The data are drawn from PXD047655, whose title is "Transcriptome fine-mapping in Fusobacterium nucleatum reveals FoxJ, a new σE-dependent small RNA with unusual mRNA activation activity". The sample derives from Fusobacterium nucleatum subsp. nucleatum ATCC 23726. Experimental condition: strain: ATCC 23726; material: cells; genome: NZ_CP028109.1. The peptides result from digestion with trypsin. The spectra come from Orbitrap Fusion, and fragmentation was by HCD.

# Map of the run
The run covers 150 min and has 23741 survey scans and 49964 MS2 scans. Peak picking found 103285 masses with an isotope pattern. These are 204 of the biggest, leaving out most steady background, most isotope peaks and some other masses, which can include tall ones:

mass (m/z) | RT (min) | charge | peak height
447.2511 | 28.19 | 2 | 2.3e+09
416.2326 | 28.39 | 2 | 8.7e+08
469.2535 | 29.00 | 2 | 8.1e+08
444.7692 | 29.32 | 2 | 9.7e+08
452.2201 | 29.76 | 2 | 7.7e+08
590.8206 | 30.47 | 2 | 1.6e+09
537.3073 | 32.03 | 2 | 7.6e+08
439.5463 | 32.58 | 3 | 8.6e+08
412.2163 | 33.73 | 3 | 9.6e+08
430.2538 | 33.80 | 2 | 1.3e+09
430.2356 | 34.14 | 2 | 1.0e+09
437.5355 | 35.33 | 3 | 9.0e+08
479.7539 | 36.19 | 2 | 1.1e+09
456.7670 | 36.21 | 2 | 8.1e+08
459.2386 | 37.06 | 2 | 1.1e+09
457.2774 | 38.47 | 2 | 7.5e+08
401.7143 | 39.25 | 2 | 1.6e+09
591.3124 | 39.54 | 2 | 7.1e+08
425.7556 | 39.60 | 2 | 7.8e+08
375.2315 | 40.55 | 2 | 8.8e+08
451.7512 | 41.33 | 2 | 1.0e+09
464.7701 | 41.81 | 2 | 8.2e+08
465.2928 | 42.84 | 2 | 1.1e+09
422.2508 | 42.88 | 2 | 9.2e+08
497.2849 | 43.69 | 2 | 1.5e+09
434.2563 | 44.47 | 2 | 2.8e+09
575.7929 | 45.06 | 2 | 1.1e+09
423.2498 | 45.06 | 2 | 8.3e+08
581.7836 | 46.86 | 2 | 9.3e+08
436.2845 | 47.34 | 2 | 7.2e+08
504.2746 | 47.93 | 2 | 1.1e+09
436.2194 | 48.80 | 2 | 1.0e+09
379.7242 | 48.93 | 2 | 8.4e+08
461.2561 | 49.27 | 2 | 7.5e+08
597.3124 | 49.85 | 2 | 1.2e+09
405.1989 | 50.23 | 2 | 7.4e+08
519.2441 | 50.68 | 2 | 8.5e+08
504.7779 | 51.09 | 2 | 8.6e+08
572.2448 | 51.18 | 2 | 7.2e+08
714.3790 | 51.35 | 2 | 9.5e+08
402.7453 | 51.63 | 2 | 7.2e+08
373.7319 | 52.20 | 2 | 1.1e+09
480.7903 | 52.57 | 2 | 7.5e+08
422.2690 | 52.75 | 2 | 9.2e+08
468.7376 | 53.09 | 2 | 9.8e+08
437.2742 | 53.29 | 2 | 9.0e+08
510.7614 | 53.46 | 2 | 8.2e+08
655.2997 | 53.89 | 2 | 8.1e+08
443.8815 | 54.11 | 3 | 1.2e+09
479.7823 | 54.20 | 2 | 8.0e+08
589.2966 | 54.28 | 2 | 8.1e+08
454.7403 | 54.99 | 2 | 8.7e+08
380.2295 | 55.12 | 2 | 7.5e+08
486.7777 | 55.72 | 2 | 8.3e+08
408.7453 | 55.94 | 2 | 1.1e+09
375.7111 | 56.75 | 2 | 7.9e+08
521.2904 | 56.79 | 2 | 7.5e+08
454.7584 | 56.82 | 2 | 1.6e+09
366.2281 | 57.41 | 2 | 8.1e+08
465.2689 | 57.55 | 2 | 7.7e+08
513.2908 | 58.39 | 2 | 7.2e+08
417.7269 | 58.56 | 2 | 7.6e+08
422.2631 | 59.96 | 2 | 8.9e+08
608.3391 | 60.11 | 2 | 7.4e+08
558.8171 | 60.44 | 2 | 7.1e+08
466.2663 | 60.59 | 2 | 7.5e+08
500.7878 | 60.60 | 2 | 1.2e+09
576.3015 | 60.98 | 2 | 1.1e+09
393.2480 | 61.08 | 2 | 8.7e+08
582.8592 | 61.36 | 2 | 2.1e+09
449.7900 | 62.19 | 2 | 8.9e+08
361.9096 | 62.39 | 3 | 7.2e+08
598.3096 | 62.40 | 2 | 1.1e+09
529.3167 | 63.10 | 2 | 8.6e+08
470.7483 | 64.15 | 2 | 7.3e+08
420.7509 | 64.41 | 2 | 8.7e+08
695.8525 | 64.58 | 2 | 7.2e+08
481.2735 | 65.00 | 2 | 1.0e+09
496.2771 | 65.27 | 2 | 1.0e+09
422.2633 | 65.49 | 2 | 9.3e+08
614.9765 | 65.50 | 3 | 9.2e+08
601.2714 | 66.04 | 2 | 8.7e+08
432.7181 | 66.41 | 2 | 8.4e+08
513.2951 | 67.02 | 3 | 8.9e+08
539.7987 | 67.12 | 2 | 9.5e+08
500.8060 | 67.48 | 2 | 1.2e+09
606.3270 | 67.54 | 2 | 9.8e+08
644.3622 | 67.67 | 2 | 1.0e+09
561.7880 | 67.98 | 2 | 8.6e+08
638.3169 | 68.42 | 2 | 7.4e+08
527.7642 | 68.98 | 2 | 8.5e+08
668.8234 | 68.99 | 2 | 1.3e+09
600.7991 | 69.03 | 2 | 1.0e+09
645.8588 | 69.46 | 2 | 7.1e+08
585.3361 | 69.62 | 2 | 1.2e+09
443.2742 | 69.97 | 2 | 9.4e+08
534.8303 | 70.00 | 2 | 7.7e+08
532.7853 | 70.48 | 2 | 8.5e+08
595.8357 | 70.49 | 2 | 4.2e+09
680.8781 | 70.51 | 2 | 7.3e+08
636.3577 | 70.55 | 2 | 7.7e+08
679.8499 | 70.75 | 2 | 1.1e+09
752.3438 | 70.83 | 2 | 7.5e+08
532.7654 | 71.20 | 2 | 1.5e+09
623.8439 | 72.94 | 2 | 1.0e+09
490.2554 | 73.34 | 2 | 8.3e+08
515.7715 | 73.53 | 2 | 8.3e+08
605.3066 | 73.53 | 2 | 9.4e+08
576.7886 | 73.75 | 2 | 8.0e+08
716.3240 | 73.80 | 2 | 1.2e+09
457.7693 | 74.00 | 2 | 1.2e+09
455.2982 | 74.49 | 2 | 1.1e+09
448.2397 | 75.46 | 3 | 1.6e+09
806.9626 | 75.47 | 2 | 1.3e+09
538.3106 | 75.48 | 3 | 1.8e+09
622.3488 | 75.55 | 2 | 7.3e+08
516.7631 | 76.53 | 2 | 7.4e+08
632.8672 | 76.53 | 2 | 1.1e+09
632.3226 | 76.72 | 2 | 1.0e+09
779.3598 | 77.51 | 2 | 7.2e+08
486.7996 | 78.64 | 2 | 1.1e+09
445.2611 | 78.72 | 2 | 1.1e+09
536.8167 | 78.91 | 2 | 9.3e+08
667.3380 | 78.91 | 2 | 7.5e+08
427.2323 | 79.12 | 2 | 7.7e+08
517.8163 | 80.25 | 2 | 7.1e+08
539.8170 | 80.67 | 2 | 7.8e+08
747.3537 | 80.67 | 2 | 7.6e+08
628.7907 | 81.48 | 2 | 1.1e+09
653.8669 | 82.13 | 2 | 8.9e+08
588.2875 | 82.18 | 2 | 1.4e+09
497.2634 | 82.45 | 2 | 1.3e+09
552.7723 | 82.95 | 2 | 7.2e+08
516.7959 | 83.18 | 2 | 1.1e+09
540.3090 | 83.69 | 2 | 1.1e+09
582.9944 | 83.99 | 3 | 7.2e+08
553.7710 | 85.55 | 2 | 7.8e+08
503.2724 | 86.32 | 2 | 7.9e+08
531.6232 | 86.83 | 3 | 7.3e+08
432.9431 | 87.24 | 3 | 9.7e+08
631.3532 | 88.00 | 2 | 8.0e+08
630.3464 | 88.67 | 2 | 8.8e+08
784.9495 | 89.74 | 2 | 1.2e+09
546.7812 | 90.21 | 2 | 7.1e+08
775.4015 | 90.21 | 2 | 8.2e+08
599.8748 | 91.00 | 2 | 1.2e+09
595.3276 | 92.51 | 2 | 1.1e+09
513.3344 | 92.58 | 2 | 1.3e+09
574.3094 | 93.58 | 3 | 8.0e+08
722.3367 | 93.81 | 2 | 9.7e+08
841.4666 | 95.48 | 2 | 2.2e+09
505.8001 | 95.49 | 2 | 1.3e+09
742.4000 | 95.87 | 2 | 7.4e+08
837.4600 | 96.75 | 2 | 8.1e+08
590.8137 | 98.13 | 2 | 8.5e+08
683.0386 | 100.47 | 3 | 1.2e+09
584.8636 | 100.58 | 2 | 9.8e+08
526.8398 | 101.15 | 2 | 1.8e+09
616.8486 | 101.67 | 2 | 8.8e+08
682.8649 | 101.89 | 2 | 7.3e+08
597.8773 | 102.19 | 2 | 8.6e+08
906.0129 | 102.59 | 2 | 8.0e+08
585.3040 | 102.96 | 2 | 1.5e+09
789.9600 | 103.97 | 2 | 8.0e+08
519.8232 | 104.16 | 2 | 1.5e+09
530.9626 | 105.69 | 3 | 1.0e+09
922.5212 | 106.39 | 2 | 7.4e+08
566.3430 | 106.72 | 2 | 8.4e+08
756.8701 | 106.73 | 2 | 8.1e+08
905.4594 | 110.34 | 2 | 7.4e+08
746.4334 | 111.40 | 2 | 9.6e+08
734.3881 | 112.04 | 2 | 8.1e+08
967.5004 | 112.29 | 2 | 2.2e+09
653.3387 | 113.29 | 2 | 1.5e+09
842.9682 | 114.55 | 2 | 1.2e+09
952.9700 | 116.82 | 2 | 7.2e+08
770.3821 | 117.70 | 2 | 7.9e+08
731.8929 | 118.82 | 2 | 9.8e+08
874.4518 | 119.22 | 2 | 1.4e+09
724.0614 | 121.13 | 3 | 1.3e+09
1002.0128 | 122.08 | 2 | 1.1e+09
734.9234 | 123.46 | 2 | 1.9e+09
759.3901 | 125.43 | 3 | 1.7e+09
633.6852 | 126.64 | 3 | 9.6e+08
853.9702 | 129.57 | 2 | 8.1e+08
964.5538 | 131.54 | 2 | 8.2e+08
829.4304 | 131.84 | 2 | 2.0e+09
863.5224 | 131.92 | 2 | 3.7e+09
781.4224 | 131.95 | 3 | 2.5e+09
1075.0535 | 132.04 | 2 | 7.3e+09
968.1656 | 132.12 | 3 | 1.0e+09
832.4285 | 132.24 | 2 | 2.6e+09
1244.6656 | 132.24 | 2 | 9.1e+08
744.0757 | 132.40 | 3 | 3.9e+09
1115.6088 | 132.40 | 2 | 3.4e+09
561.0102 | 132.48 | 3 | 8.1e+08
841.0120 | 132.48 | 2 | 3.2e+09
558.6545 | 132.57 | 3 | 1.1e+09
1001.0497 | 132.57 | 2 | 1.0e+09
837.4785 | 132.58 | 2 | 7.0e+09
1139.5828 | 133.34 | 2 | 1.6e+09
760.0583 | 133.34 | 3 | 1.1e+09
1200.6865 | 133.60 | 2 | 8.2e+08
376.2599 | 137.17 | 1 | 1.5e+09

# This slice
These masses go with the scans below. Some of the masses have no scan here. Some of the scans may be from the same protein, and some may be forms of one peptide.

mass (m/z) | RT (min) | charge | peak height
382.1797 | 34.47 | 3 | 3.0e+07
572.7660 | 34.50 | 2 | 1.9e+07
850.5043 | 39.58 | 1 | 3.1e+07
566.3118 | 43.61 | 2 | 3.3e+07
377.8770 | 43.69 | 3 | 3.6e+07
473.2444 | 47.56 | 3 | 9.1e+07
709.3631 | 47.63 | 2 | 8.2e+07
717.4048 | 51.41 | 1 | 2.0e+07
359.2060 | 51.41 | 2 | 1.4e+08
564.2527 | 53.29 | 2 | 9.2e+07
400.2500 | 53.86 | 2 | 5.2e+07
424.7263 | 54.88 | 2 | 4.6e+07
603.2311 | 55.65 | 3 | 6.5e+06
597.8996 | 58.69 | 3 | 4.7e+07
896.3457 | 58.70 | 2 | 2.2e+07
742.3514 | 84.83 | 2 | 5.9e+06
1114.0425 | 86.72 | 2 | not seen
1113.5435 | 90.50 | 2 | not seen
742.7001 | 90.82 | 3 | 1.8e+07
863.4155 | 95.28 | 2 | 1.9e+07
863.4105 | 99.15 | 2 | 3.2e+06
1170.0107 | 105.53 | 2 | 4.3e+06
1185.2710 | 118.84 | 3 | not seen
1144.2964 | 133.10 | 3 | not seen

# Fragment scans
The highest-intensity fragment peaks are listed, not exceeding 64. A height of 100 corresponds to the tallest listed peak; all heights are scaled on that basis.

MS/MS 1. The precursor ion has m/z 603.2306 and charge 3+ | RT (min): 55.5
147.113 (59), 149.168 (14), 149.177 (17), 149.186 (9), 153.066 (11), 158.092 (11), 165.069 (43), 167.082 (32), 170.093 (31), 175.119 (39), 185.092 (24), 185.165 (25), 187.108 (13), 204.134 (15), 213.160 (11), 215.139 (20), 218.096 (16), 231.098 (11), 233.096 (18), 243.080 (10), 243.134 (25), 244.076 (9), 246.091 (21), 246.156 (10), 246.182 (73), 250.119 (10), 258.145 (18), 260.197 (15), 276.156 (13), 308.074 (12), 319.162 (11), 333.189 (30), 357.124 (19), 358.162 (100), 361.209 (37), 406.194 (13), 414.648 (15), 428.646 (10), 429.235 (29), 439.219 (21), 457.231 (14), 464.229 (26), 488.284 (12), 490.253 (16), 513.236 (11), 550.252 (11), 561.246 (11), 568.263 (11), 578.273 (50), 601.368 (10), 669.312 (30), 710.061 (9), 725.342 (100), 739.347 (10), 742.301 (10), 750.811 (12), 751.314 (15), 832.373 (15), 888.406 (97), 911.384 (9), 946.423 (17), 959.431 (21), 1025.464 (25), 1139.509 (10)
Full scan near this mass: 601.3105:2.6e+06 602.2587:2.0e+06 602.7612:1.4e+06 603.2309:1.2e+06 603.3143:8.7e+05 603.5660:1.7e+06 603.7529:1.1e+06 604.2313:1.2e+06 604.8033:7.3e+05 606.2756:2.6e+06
Identified fragments: y1 +R at 175.119, y2 +A at 246.156, y3 +S at 333.189, y4 +M at 464.229, y5 +N at 578.273, y6 +F at 725.342, y7 +Y at 888.406, y8 +H at 1025.464, y8(2+) at 513.236, y9 +N at 1139.509, y12(2+) +SNC[+57.0215] at 750.811, b2 +M[+15.9949]C[+57.0215] at 308.074, y1-17 at 158.092, y5-17 at 561.246, y12-17(2+) at 742.301, b2-64 at 244.076, y12(2+) M+1 at 751.314
Possible identities:
#1 M[+15.9949]C[+57.0215]SNC[+57.0215]NHYFNMSAR [0.99]
From: Acetyl-coenzyme A carboxylase carboxyl transferase subunit beta (accD, Q8RGA0)
Probable co-eluting peptide: EMNYTEYEK (2+, m/z 603.75): y1 at 147.113, y2 at 276.156, y3 at 439.219, y4 at 568.263, y5 at 669.312, y6 at 832.373, y7 at 946.423

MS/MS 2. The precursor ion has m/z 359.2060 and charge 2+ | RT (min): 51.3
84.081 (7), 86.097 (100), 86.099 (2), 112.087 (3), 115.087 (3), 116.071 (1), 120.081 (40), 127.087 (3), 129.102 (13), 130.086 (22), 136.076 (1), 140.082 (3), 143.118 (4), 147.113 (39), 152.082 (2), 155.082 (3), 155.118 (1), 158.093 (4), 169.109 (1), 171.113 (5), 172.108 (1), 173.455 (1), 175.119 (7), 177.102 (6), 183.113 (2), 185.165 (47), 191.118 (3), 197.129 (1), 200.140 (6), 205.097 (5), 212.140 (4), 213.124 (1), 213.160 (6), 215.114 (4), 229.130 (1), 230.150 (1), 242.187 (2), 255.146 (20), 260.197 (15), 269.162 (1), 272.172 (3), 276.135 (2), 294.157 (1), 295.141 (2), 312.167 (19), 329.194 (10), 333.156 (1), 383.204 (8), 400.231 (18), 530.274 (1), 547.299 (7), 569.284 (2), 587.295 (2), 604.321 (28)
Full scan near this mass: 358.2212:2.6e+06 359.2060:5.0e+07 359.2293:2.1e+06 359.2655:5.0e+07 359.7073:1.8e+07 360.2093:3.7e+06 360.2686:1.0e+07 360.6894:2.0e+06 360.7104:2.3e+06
Identified fragments: y1 +R at 175.119, y2 +P at 272.172, y3 +G at 329.194, y4 +A at 400.231, y5 +F at 547.299, y6 +G at 604.321, b2 +IG at 171.113, y1-17 at 158.093, y2-17 at 255.146, y3-17 at 312.167, y4-17 at 383.204, y5-17 at 530.274, y6-17 at 587.295, a2 at 143.118, internal GP-28 at 127.087, internal GP at 155.082, internal GF-28 at 177.102, internal GF at 205.097, internal GFA at 276.135, internal GFAG at 333.156, imm L/I at 86.097, imm R-17 at 112.087, imm F at 120.081
Possible identities:
#1 IGFAGPR [0.99]
From: Acetyl-coenzyme A carboxylase carboxyl transferase subunit beta (accD, Q8RGA0)

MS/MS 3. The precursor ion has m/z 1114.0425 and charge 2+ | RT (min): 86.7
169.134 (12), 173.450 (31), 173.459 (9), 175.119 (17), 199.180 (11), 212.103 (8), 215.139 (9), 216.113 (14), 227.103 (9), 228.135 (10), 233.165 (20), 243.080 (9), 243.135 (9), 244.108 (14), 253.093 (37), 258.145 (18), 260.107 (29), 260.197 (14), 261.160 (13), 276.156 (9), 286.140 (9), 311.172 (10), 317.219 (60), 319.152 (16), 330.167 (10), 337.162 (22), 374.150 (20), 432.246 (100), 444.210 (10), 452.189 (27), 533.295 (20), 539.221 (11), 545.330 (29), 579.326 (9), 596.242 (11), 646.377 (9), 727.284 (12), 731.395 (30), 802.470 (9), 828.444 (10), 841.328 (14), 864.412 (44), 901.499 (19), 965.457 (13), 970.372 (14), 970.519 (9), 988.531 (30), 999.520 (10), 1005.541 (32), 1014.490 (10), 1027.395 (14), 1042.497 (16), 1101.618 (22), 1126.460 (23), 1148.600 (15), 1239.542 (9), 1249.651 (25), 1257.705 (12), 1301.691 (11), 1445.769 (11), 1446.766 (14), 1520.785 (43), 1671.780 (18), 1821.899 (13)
Identified fragments: y2 +LK at 260.197, y3 +G at 317.219, y4 +N[+0.9840] at 432.246, y5 +I at 545.330, y7 +GE at 731.395, y9 +GL at 901.499, y10 +S at 988.531, y11 +I at 1101.618, y13 +GV at 1257.705, y20(2+) at 1014.490, b3 +AQH at 337.162, b4 +D at 452.189, b5 +S at 539.221, b6 +G at 596.242, b7 +M at 727.284, b8 +N at 841.328, b9 +E at 970.372, b10 +G at 1027.395, b11 +V at 1126.460, b12 +I at 1239.542, y10-18 at 970.519, b3-18 at 319.152, internal EI-28 at 215.139, internal GLG at 228.135, internal EI at 243.135, internal HD at 253.093, internal ISG at 258.145, internal EGV at 286.140
Possible identities:
#1 AQHDSGMNEGVISGLGEIN[+0.9840]GLK [0.60]
#2 AQHDSGMNEGVISGIGEIN[+0.9840]GLK [0.25]
#3 AQHDSGMNEGVISGIGELN[+0.9840]GIK [0.10]
Leucine and isoleucine cannot be told apart here.
From: Acetyl-coenzyme A carboxylase carboxyl transferase subunit beta (accD, Q8RGA0)

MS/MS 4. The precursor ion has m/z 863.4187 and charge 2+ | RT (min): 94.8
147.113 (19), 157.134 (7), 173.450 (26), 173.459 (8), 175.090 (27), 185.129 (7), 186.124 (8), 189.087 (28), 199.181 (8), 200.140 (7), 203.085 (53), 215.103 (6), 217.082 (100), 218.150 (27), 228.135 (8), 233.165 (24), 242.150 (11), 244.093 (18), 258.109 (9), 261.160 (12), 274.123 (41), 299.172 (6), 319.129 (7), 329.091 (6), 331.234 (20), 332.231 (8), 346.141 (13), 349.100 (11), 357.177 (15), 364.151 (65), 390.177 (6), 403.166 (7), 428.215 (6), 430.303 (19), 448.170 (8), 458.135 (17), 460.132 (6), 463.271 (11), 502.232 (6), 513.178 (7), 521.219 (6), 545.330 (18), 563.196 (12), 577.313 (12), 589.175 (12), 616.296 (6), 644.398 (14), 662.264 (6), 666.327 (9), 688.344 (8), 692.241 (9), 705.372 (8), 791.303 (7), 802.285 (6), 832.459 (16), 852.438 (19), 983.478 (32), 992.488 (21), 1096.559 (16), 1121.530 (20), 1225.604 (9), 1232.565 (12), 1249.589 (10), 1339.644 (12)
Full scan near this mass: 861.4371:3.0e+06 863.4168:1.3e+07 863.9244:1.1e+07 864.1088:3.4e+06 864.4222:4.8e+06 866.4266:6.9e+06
Identified fragments: y1 +K at 147.113, y2 +A at 218.150, y3 +I at 331.234, y4 +V at 430.303, y5 +D at 545.330, y6 +V at 644.398, y8 +GM at 832.459, y9 +C[+57.0215] at 992.488, y10 +E at 1121.530, y11 +Q at 1249.589, b2 +SE at 217.082, b3 +F at 364.151, y2-18 at 200.140, y11-17 at 1232.565, y11-18(2+) at 616.296, b3-18 at 346.141, a2 at 189.087, internal IA-28 at 157.134, internal IA at 185.129, internal VD at 215.103, internal FL-28 at 233.165, internal LQ at 242.150, internal QE at 258.109, internal FL at 261.160, internal C[+57.0215]GM at 349.100, internal GMVD at 403.166, internal C[+57.0215]GMV at 448.170
Possible identities:
#1 SEFLQEC[+57.0215]GMVDVIAK [0.90]
From: Acetyl-coenzyme A carboxylase carboxyl transferase subunit beta (accD, Q8RGA0)
Probable co-eluting peptide: AMALNEIMFQNMGKK (2+, m/z 863.43): b2 at 203.085, b3 at 274.123, y3 at 332.231, y4 at 463.271, y5 at 577.313, y6 at 705.372, y7 at 852.438, y8 at 983.478, y9 at 1096.559, y10 at 1225.604, y11 at 1339.644

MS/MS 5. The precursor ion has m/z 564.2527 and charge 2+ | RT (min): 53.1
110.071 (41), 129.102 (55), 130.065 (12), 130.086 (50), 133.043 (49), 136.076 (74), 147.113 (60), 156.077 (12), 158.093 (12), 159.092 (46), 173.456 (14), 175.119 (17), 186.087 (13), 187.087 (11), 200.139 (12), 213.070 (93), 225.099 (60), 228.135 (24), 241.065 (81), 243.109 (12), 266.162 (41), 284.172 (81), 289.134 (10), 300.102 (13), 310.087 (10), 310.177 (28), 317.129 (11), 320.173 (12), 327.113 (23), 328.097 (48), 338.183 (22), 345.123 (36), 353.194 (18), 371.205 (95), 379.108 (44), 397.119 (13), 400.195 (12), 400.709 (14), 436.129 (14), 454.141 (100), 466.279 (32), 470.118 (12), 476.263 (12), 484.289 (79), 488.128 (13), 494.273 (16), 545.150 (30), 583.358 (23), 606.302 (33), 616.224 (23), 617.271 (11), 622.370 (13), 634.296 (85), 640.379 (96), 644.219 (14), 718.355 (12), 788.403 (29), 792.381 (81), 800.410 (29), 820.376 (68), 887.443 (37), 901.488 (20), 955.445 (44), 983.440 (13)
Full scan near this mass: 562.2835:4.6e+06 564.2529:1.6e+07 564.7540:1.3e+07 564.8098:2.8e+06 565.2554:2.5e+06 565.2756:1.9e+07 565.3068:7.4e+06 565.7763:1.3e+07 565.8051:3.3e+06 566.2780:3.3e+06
Identified fragments: y1 +K at 147.113, y2 +H at 284.172, y3 +S at 371.205, y4 +L at 484.289, y5 +V at 583.358, y6 +G at 640.379, y7 +C[+57.0215] at 800.410, y7(2+) at 400.709, y8 +S at 887.443, b2 +C[+39.9949]P at 241.065, b3 +S at 328.097, b4 +C[+57.0215] at 488.128, b5 +G at 545.150, b6 +V at 644.219, y1-18 at 129.102, y1-17 at 130.086, y2-18 at 266.162, y3-18 at 353.194, y4-18 at 466.279, y6-18 at 622.370, b3-18 at 310.087, b4-18 at 470.118, a2 at 213.070, a3 at 300.102, a6 at 616.224, internal SH at 225.099, internal C[+57.0215]GV at 317.129, internal LSH-18 at 320.173, internal PSC[+57.0215]-18 at 327.113, internal LSH at 338.183, internal PSC[+57.0215] at 345.123, imm H at 110.071, imm C(cam) at 133.043
Possible identities:
#1 C[+39.9949]PSC[+57.0215]GVLSHK [0.75]
From: Acetyl-coenzyme A carboxylase carboxyl transferase subunit beta (accD, Q8RGA0), if the peptide is right

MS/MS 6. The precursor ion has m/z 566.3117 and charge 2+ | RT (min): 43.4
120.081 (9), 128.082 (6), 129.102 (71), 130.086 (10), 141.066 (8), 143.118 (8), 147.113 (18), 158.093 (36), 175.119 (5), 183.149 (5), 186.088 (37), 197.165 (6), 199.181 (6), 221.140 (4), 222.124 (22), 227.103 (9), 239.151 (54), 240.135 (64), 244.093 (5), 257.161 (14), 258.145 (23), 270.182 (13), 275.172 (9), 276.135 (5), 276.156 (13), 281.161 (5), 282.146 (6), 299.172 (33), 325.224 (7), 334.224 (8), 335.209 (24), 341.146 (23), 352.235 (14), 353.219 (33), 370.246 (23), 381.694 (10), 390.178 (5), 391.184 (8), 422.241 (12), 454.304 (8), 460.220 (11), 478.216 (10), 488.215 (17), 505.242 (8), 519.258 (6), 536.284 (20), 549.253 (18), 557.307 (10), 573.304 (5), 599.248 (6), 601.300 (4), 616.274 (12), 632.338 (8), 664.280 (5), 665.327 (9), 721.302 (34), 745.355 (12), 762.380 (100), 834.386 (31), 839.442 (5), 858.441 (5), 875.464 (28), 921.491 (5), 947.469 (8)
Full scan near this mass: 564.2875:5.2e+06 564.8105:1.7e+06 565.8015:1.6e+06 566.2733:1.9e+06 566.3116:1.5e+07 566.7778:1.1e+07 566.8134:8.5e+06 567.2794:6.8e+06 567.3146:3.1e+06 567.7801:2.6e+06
Identified fragments: y1 +K at 147.113, y2 +Q at 275.172, y3 +F at 422.241, y4 +N at 536.284, y5 +E at 665.327, y6 +P at 762.380, y6(2+) at 381.694, y7 +L at 875.464, b2 +QK at 257.161, b3 +L at 370.246, y1-18 at 129.102, y1-17 at 130.086, y2-17 at 258.145, y4-17 at 519.258, y6-17 at 745.355, y7-17 at 858.441, b2-18 at 239.151, b2-17 at 240.135, b3-18 at 352.235, b3-17 at 353.219, b7-18 at 839.442, precursor-18(2+) at 557.307, internal PE at 227.103, internal EN at 244.093, internal FQ at 276.135, internal PEN at 341.146, internal NFQ at 390.178, internal PENF at 488.215, internal PENFQ at 616.274, imm F at 120.081
Possible identities:
#1 QKLPENFQK [0.99]
From: Acetyl-coenzyme A carboxylase carboxyl transferase subunit beta (accD, Q8RGA0)

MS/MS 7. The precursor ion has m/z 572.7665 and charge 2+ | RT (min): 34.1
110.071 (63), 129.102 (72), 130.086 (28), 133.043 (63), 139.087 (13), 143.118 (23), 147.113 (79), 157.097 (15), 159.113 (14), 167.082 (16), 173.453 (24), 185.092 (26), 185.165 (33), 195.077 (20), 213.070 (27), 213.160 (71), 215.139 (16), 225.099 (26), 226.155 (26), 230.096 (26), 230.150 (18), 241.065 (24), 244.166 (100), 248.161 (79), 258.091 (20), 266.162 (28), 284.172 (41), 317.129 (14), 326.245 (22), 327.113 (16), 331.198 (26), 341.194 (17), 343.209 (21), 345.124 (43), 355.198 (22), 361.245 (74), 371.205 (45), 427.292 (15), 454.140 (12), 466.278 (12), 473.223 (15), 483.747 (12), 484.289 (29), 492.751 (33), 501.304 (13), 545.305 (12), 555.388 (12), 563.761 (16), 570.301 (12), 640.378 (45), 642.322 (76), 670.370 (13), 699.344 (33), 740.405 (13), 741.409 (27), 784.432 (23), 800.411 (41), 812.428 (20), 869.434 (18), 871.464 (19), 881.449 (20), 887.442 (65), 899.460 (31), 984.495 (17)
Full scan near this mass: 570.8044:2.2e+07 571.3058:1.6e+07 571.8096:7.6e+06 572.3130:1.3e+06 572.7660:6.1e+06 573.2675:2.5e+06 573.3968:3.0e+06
Identified fragments: y1 +K at 147.113, y2 +H at 284.172, y3 +S at 371.205, y4 +L at 484.289, y6 +GV at 640.378, y7 +C[+57.0215] at 800.411, y8 +S at 887.442, y9 +P at 984.495, y9(2+) at 492.751, b2 +C[+57.0215]P at 258.091, b3 +S at 345.124, y1-18 at 129.102, y1-17 at 130.086, y2-18 at 266.162, y4-18 at 466.278, y8-18 at 869.434, y9-18(2+) at 483.747, b3-18 at 327.113, a1 at 133.043, a2 at 230.096, a3 at 317.129, precursor-18(2+) at 563.761, imm H at 110.071
Possible identities:
#1 C[+57.0215]PSC[+57.0215]GVLSHK [0.99]
From: Acetyl-coenzyme A carboxylase carboxyl transferase subunit beta (accD, Q8RGA0)

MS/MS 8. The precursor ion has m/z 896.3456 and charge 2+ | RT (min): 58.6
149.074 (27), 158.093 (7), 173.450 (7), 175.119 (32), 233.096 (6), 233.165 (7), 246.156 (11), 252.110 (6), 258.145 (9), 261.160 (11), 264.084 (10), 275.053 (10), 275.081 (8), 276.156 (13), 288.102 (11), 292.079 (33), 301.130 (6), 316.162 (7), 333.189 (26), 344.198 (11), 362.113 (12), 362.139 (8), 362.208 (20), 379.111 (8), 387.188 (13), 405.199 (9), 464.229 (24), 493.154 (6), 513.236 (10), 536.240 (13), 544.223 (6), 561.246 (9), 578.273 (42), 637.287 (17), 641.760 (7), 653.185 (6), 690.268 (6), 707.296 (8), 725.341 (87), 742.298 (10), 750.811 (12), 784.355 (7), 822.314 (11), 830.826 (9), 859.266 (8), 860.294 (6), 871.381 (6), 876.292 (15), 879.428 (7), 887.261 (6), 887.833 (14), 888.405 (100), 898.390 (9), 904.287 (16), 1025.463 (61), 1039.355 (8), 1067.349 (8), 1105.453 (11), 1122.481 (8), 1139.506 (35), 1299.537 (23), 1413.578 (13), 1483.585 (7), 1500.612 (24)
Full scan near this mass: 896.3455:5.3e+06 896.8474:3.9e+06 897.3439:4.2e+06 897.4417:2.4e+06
Against scan 1, this peptide measures about 15.99 Da lighter. Recurring here: scan 1's y4, y5, y6, y7, y8, y8(2+), y9 and y12(2+). Shifted by that mass: scan 1's b2 to 292.079.
Identified fragments: y1 +R at 175.119, y2 +A at 246.156, y3 +S at 333.189, y4 +M at 464.229, y5 +N at 578.273, y6 +F at 725.341, y7 +Y at 888.405, y8 +H at 1025.463, y8(2+) at 513.236, y9 +N at 1139.506, y10 +C[+57.0215] at 1299.537, y11 +N at 1413.578, y11(2+) at 707.296, y12 +S at 1500.612, y12(2+) at 750.811, y13(2+) +C[+57.0215] at 830.826, b2 +MC[+57.0215] at 292.079, b3 +S at 379.111, b4 +N at 493.154, b5 +C[+57.0215] at 653.185, b7 +NH at 904.287, b8 +Y at 1067.349, y1-17 at 158.093, y3-17 at 316.162, y5-17 at 561.246, y7-17 at 871.381, y9-17 at 1122.481, y10-17(2+) at 641.760, y12-17 at 1483.585, y12-17(2+) at 742.298, y13-17(2+) at 822.314, b7-17 at 887.261, a2 at 264.084, a7 at 876.292, a8 at 1039.355, precursor-17(2+) at 887.833, internal NH at 252.110, internal NC[+57.0215] at 275.081, internal HY at 301.130, internal C[+57.0215]SN at 362.113
Possible identities:
#1 MC[+57.0215]SNC[+57.0215]NHYFNMSAR [0.99]
From: Acetyl-coenzyme A carboxylase carboxyl transferase subunit beta (accD, Q8RGA0)

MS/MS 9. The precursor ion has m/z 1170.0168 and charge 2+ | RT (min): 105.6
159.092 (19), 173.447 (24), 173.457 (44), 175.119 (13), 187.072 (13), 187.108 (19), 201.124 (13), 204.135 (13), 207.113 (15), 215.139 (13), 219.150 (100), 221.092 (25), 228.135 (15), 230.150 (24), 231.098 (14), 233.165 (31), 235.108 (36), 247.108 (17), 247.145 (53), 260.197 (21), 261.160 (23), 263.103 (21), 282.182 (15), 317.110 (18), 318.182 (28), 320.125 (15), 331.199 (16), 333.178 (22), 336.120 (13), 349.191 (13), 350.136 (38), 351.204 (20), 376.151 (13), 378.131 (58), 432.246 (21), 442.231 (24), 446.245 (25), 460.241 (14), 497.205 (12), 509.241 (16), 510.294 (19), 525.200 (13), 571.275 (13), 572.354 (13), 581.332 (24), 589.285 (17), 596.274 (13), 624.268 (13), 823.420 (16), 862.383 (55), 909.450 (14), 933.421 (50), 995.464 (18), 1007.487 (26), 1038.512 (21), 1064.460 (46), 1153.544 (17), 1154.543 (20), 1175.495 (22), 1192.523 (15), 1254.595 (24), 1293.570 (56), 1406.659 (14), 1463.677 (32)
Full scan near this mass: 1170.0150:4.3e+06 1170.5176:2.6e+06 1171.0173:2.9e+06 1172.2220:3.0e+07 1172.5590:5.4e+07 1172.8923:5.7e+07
Identified fragments: y3 +GEK at 333.178, y4 +V at 432.246, y11 at 1007.487, b2 +VS at 187.108, y10-17 at 933.421, b3-18 at 282.182
Possible identities:
#1 VSIAC[+57.0215]MDFNFM[+15.9949]GGSMGSVVGEK [0.40]
#2 VSIAC[+57.0215]M[+15.9949]DFNFMGGSMGSVVGEK [0.20]
Too few site-determining ions to place the modification firmly.
From: Acetyl-coenzyme A carboxylase carboxyl transferase subunit beta (accD, Q8RGA0), if the peptide is right
Probable co-eluting peptide: FLGYDVVADNHIGDWGTQFGK (2+, m/z 1170.06): y2 at 204.135, b2 at 261.160, b3 at 318.182, y3 at 351.204, b5 at 596.274, y9 at 995.464

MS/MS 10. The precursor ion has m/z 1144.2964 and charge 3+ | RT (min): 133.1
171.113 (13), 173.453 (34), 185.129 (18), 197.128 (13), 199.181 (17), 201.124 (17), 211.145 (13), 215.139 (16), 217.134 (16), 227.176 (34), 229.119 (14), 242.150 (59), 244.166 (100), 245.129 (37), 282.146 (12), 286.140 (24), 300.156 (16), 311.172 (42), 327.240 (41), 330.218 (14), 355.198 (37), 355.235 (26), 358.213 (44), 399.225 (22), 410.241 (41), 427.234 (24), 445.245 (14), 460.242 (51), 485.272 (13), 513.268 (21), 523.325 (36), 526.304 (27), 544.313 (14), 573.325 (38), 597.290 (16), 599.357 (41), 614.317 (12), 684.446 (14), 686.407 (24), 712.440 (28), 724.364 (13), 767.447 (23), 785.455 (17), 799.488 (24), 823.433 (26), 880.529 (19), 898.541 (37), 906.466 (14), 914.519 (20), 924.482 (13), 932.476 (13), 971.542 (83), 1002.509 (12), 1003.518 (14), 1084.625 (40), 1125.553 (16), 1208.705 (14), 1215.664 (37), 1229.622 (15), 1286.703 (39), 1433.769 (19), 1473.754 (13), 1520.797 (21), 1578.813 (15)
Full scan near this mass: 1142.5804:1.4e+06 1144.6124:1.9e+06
Identified fragments: y2 +PK at 244.166, y4 +SE at 460.242, y5 +I at 573.325, y6 +I at 686.407, y7 +I at 799.488, y8 +D at 914.519, y9 +G at 971.542, y10 +L at 1084.625, y11 +M at 1215.664, y12 +A at 1286.703, y13 +F at 1433.769, y14 +S at 1520.797, b2 +LA at 185.129, b3 +G at 242.150, b4 +L at 355.235, b6 +PF at 599.357, b7 +I at 712.440, b9 +SV at 898.541, b12 +PVN at 1208.705, y3-18 at 355.198, b9-18 at 880.529, a4 at 327.240, a7 at 684.446, internal GL at 171.113, internal VP at 197.128, internal II-28 at 199.181, internal IS at 201.124, internal LP at 211.145, internal PF-28 at 217.134, internal II at 227.176, internal DI at 229.119, internal PF at 245.129, internal LGD at 286.140, internal PVN at 311.172, internal LPF at 358.213, internal LGDI at 399.225, internal VPVN at 410.241, internal PFIS at 445.245, internal PFISV at 544.313
Possible identities:
#1 LAGLPFISVPVNP[+15.9949]TTGGVTASFAMLGDIIISEPK isolated at M+2 [0.85]
#2 LAGLPFISVP[+15.9949]VNPTTGGVTASFAMLGDIIISEPK isolated at M+2 [0.05]
Too few site-determining ions to place the modification firmly.
From: Acetyl-coenzyme A carboxylase carboxyl transferase subunit beta (accD, Q8RGA0)

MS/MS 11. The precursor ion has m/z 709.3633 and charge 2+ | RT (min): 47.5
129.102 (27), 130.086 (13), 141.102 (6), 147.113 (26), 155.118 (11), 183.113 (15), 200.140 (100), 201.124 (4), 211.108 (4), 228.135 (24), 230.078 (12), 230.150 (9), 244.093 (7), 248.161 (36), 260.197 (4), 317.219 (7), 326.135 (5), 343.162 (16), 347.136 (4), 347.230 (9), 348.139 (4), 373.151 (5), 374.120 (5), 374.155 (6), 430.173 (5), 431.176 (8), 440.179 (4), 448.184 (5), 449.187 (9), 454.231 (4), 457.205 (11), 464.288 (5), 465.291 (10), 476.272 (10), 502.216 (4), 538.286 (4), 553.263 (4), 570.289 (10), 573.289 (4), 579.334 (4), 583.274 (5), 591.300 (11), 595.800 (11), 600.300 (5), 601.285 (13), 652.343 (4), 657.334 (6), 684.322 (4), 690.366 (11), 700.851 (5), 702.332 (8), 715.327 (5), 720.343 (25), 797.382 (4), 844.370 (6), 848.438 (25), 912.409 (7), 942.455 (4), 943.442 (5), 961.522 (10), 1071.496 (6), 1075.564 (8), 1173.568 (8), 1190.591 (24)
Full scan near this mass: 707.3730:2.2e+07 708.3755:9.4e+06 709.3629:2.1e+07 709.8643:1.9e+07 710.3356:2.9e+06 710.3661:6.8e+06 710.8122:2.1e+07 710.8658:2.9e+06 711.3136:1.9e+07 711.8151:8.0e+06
Identified fragments: y1 +K at 147.113, y2 +T at 248.161, y3 +V at 347.230, y4 +E at 476.272, y5 +D at 591.300, y6 +E at 720.343, y7 +K at 848.438, y8 +L at 961.522, y9 +N at 1075.564, y9(2+) at 538.286, y10 +D at 1190.591, y10(2+) at 595.800, y11(2+) +I at 652.343, b2 +NI at 228.135, b3 +D at 343.162, b4 +N at 457.205, b5 +L at 570.289, b8 +KED at 942.455, b9 +E at 1071.496, y1-18 at 129.102, y1-17 at 130.086, y2-18 at 230.150, y5-18 at 573.289, y6-18 at 702.332, y10-17 at 1173.568, b2-17 at 211.108, b3-17 at 326.135, b4-17 at 440.179, b5-17 at 553.263, a2 at 200.140, precursor-17(2+) at 700.851, internal VT-18 at 183.113, internal VT at 201.124, internal DN at 230.078, internal EDE at 374.120, internal KEDE at 502.216
Possible identities:
#1 NIDNLKEDEVTK [0.99]
From: Acetyl-coenzyme A carboxylase carboxyl transferase subunit beta (accD, Q8RGA0)

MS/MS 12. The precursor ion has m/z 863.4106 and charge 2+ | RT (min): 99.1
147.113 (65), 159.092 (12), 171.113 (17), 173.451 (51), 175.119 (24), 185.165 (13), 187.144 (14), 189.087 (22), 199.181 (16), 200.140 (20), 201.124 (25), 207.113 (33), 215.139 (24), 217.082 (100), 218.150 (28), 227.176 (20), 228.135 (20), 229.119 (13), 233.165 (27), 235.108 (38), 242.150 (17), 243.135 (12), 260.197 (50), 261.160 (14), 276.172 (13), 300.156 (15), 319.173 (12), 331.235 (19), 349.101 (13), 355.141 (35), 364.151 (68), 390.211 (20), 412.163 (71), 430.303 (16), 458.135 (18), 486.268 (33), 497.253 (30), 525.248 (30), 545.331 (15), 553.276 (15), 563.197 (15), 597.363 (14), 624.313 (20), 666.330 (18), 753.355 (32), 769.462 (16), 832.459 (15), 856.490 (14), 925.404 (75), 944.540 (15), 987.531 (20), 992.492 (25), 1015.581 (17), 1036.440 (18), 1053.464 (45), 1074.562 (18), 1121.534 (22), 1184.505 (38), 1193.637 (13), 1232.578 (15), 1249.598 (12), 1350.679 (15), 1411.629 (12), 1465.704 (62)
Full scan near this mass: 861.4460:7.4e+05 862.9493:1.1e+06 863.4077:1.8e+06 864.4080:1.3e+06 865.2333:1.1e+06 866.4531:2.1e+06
Same precursor as scan 4, but 4 min later. The peaks in common include scan 4's y2, y3, y4, y5, y8, y9, y10 and y11.
Identified fragments: y1 +K at 147.113, y2 +A at 218.150, y3 +I at 331.235, y4 +V at 430.303, y5 +D at 545.331, y8 +GMV at 832.459, y9 +C[+57.0215] at 992.492, y10 +E at 1121.534, y11 +Q at 1249.598, b2 +SE at 217.082, b3 +F at 364.151, y2-18 at 200.140, y2-17 at 201.124, a2 at 189.087, internal C[+57.0215]GM at 349.101
Possible identities:
#1 SEFLQEC[+57.0215]GMVDVIAK [0.99]
From: Acetyl-coenzyme A carboxylase carboxyl transferase subunit beta (accD, Q8RGA0)

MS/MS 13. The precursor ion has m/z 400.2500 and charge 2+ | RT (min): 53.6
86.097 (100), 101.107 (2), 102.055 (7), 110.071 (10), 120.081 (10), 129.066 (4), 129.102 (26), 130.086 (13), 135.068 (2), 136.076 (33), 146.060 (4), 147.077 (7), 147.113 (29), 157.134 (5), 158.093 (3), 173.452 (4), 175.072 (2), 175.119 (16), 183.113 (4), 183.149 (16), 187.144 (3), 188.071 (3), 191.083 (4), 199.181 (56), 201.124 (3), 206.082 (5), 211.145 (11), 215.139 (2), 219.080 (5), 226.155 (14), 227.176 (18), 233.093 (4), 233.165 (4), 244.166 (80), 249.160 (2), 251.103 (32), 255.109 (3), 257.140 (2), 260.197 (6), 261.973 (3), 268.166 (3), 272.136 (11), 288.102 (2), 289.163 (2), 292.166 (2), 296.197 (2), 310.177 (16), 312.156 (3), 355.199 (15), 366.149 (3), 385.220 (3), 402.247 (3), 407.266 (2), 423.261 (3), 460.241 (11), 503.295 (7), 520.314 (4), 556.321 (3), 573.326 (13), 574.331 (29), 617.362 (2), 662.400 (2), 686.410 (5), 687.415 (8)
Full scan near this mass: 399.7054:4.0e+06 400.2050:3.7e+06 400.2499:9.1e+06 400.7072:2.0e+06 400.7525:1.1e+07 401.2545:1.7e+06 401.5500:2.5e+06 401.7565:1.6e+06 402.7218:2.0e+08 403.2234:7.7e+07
Identified fragments: y1 +K at 147.113, y2 +P at 244.166, y4 +SE at 460.241, y5 +I at 573.326, y6 +L at 686.410, b2 +IL at 227.176, y1-18 at 129.102, y1-17 at 130.086, y2-18 at 226.155, y3-18 at 355.199, a2 at 199.181, internal IS-18 at 183.113, internal IS at 201.124, imm L/I at 86.097, imm K at 101.107, imm E at 102.055
Possible identities:
#1 ILISEPK [0.50]
#2 IIISEPK [0.50]
Leucine and isoleucine cannot be told apart here.
From: Acetyl-coenzyme A carboxylase carboxyl transferase subunit beta (accD, Q8RGA0)

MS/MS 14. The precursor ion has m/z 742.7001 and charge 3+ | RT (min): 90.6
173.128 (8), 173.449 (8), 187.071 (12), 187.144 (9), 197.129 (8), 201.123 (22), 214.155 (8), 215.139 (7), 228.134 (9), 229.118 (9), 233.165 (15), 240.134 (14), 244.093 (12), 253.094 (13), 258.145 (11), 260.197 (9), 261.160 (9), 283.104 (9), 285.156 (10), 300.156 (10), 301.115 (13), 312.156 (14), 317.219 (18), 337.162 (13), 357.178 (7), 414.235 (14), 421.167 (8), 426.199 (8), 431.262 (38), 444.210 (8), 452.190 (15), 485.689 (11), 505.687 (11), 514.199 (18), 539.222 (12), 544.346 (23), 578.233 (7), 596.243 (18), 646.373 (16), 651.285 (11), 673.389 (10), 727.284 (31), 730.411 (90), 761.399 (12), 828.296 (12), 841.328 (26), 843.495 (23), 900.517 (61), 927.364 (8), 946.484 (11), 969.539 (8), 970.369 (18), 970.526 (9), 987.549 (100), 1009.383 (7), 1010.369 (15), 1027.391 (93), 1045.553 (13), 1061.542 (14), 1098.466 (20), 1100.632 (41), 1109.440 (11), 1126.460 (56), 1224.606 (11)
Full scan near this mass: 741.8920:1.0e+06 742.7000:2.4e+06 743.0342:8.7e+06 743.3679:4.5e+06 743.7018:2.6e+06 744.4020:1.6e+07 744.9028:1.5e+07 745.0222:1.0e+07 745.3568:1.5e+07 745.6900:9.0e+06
Identified fragments: y2 +LK at 260.197, y3 +G at 317.219, y4 +N at 431.262, y5 +I at 544.346, y6 +E at 673.389, y7 +G at 730.411, y8 +L at 843.495, y9 +G at 900.517, y10 +S at 987.549, y11 +I at 1100.632, b3 +AQH at 337.162, b4 +D at 452.190, b5 +S at 539.222, b6 +G at 596.243, b7 +M at 727.284, b8 +N at 841.328, b8(2+) at 421.167, b9 +E at 970.369, b9(2+) at 485.689, b10 +G at 1027.391, b10(2+) at 514.199, b11 +V at 1126.460, y4-17 at 414.235, y10-18 at 969.539, y10-17 at 970.526, b6-18 at 578.233, b10-18 at 1009.383, b10-17 at 1010.369, b10-17(2+) at 505.687, b11-17 at 1109.440, a11 at 1098.466, internal IS-28 at 173.128, internal EG at 187.071, internal IS at 201.123, internal IN at 228.134, internal ISG-18 at 240.134, internal NE at 244.093, internal HD at 253.094, internal ISG at 258.145, internal NEG-18 at 283.104, internal ING at 285.156, internal LGE at 300.156, internal NEG at 301.115, internal EIN at 357.178
Possible identities:
#1 AQHDSGMNEGVISGLGEINGLK [0.35]
#2 AQHDSGMNEGVISGIGELNGIK [0.30]
#3 AQHDSGMNEGVISGIGEINGLK [0.30]
Leucine and isoleucine cannot be told apart here.
From: Acetyl-coenzyme A carboxylase carboxyl transferase subunit beta (accD, Q8RGA0)

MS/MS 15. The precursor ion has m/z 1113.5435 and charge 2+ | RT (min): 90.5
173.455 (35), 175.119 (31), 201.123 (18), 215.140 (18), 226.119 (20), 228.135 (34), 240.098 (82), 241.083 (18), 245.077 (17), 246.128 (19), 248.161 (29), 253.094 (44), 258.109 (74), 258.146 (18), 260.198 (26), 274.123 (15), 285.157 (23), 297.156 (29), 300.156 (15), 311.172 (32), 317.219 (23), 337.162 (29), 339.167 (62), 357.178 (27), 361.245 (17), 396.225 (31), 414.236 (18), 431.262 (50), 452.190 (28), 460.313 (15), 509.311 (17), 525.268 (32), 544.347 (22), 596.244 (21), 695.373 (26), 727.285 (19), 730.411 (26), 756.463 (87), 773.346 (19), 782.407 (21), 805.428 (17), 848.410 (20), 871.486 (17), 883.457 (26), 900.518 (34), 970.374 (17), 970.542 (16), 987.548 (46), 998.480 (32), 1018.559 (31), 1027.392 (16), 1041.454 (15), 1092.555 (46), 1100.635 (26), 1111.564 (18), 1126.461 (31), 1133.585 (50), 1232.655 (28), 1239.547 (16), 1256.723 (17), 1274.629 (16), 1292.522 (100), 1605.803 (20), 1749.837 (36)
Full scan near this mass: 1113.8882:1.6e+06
Identified fragments: y2 +LK at 260.198, y3 +G at 317.219, y4 +N at 431.262, y5 +I at 544.347, y7 +GE at 730.411, y9 +GL at 900.518, y10 +S at 987.548, y11 +I at 1100.635, y13 +GV at 1256.723, b3 +AQH at 337.162, b4 +D at 452.190, b6 +SG at 596.244, b7 +M at 727.285, b9 +NE at 970.374, b10 +G at 1027.392, b11 +V at 1126.461, b12 +I at 1239.547, y4-17 at 414.236, internal GLG at 228.135, internal ISG at 258.146, internal ING at 285.157, internal LGE at 300.156, internal EIN-18 at 339.167, internal EIN at 357.178
Possible identities:
#1 AQHDSGMNEGVISGLGEINGLK [0.35]
#2 AQHDSGMNEGVISGIGELNGIK [0.30]
#3 AQHDSGMNEGVISGIGEINGLK [0.30]
Leucine and isoleucine cannot be told apart here.
From: Acetyl-coenzyme A carboxylase carboxyl transferase subunit beta (accD, Q8RGA0)

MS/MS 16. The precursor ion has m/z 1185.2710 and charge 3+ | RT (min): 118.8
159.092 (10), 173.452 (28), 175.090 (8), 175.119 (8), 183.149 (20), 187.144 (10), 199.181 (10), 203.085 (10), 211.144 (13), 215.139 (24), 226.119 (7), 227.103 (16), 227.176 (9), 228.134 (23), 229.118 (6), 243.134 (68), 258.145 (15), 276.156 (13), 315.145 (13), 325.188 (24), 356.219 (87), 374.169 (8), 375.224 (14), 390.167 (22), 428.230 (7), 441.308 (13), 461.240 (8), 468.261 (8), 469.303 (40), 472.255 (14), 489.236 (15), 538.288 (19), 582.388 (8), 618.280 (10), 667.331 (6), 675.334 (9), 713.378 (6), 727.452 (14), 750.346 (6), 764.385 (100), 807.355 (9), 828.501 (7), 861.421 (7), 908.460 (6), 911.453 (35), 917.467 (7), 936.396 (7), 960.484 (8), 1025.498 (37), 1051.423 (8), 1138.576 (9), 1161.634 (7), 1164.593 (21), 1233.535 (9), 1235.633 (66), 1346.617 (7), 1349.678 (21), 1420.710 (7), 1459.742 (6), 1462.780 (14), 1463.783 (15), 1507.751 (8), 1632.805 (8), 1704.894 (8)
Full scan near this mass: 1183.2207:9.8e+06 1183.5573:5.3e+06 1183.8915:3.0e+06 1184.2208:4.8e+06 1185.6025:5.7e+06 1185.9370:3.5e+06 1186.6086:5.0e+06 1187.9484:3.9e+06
Identified fragments: y2 +EK at 276.156, y3 +V at 375.224, y4 +Y at 538.288, y5 +E at 667.331, y6 +P at 764.385, y7 +F at 911.453, y8 +N at 1025.498, y9 +I at 1138.576, y10 +P at 1235.633, y11 +N at 1349.678, y12 +A at 1420.710, y13 +S at 1507.751, b2 +IE at 243.134, b3 +L at 356.219, b4 +L at 469.303, b5 +I at 582.388, b14 at 1632.805, y2-18 at 258.145, a2 at 215.139, a4 at 441.308, internal PI-28 at 183.149, internal LL-28 at 199.181, internal PI at 211.144, internal PE at 227.103, internal LL at 227.176, internal IN at 228.134, internal ID at 229.118, internal NPI at 325.188, internal FPE at 374.169, internal PEY at 390.167, internal PINF at 472.255, internal PEYV at 489.236, internal PEYVE at 618.280
Possible identities:
#1 IELLIDEGTFKEEDVTLTSANPINFPEYVEK [0.99]
From: Acetyl-coenzyme A carboxylase carboxyl transferase subunit beta (accD, Q8RGA0)

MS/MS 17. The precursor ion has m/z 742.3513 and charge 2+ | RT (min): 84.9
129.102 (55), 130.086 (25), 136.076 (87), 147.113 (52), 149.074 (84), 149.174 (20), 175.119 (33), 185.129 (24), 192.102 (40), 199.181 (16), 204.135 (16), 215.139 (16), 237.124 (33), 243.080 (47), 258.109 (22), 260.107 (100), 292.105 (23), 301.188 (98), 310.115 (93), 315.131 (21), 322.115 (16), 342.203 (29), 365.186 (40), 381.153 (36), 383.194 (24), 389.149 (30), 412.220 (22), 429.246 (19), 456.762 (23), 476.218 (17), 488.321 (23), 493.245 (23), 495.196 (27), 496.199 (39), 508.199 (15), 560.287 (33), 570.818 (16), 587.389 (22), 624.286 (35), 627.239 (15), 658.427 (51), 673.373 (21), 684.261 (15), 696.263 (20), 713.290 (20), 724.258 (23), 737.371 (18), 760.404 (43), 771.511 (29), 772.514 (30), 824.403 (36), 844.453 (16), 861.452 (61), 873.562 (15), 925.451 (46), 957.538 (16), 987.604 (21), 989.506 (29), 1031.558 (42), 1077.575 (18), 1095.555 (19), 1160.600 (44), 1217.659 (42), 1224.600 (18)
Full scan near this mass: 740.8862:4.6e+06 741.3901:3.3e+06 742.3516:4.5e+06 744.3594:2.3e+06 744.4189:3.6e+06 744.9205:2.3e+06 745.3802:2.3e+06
Identified fragments: y1 +K at 147.113, y3 +M[+15.9949]A at 365.186, y4 +Q at 493.245, y5 +M at 624.286, y6 +L at 737.371, y7 +S at 824.403, y8 +T at 925.451, y10 +GL at 1095.555, y11 +E at 1224.600, b2 +MQ at 260.107, b3 +E at 389.149, y1-18 at 129.102, y1-17 at 130.086, y3-64 at 301.188, y4-64 at 429.246, y4-17 at 476.218, y5-64 at 560.287, y6-64 at 673.373, y7-64 at 760.404, y8-64 at 861.452, y10-64 at 1031.558, y11-64 at 1160.600, b2-17 at 243.080, internal QEG at 315.131
Possible identities:
#1 MQEGLTSLMQM[+15.9949]AK [0.99]
From: Acetyl-coenzyme A carboxylase carboxyl transferase subunit beta (accD, Q8RGA0)

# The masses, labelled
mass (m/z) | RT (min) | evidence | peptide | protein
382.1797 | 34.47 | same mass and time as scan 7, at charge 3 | C[+57.0215]PSC[+57.0215]GVLSHK | accD
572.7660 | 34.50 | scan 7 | C[+57.0215]PSC[+57.0215]GVLSHK | accD
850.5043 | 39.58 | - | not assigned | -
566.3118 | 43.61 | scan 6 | QKLPENFQK | accD
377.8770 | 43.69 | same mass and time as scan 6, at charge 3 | QKLPENFQK | accD
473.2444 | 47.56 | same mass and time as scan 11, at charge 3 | NIDNLKEDEVTK | accD
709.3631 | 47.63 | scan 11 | NIDNLKEDEVTK | accD
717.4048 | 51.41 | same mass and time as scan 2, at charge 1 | IGFAGPR | accD
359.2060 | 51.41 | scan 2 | IGFAGPR | accD
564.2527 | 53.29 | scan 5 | C[+39.9949]PSC[+57.0215]GVLSHK (uncertain) | accD, if the peptide is right
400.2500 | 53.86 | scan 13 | ILISEPK (I or L uncertain) | accD
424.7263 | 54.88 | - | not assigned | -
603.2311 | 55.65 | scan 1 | M[+15.9949]C[+57.0215]SNC[+57.0215]NHYFNMSAR | accD
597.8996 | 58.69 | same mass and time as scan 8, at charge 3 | MC[+57.0215]SNC[+57.0215]NHYFNMSAR | accD
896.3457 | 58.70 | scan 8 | MC[+57.0215]SNC[+57.0215]NHYFNMSAR | accD
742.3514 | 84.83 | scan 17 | MQEGLTSLMQM[+15.9949]AK | accD
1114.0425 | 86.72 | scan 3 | AQHDSGMNEGVISGLGEIN[+0.9840]GLK (I or L uncertain) | accD
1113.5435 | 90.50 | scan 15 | AQHDSGMNEGVISGLGEINGLK (I or L uncertain) | accD
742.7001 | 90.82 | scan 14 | AQHDSGMNEGVISGLGEINGLK (I or L uncertain) | accD
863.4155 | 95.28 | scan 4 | SEFLQEC[+57.0215]GMVDVIAK | accD
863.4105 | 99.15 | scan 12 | SEFLQEC[+57.0215]GMVDVIAK | accD
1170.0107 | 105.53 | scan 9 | VSIAC[+57.0215]MDFNFM[+15.9949]GGSMGSVVGEK (only a guess) | accD, if the peptide is right
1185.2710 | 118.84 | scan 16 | IELLIDEGTFKEEDVTLTSANPINFPEYVEK | accD
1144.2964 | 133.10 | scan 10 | LAGLPFISVPVNP[+15.9949]TTGGVTASFAMLGDIIISEPK isolated at M+2 (site uncertain) | accD

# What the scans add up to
- Scans 1, 2, 3, 4, 6, 7, 8, 10, 11, 12, 13, 14, 15, 16 and 17: 11 peptides of Acetyl-coenzyme A carboxylase carboxyl transferase subunit beta (accD, Q8RGA0). These scans cover residues 44-65, 74-87, 90-120, 124-145, 193-205, 215-248, 251-257 and 265-288 of its 304 residues. Scans 5 and 9 may belong here too.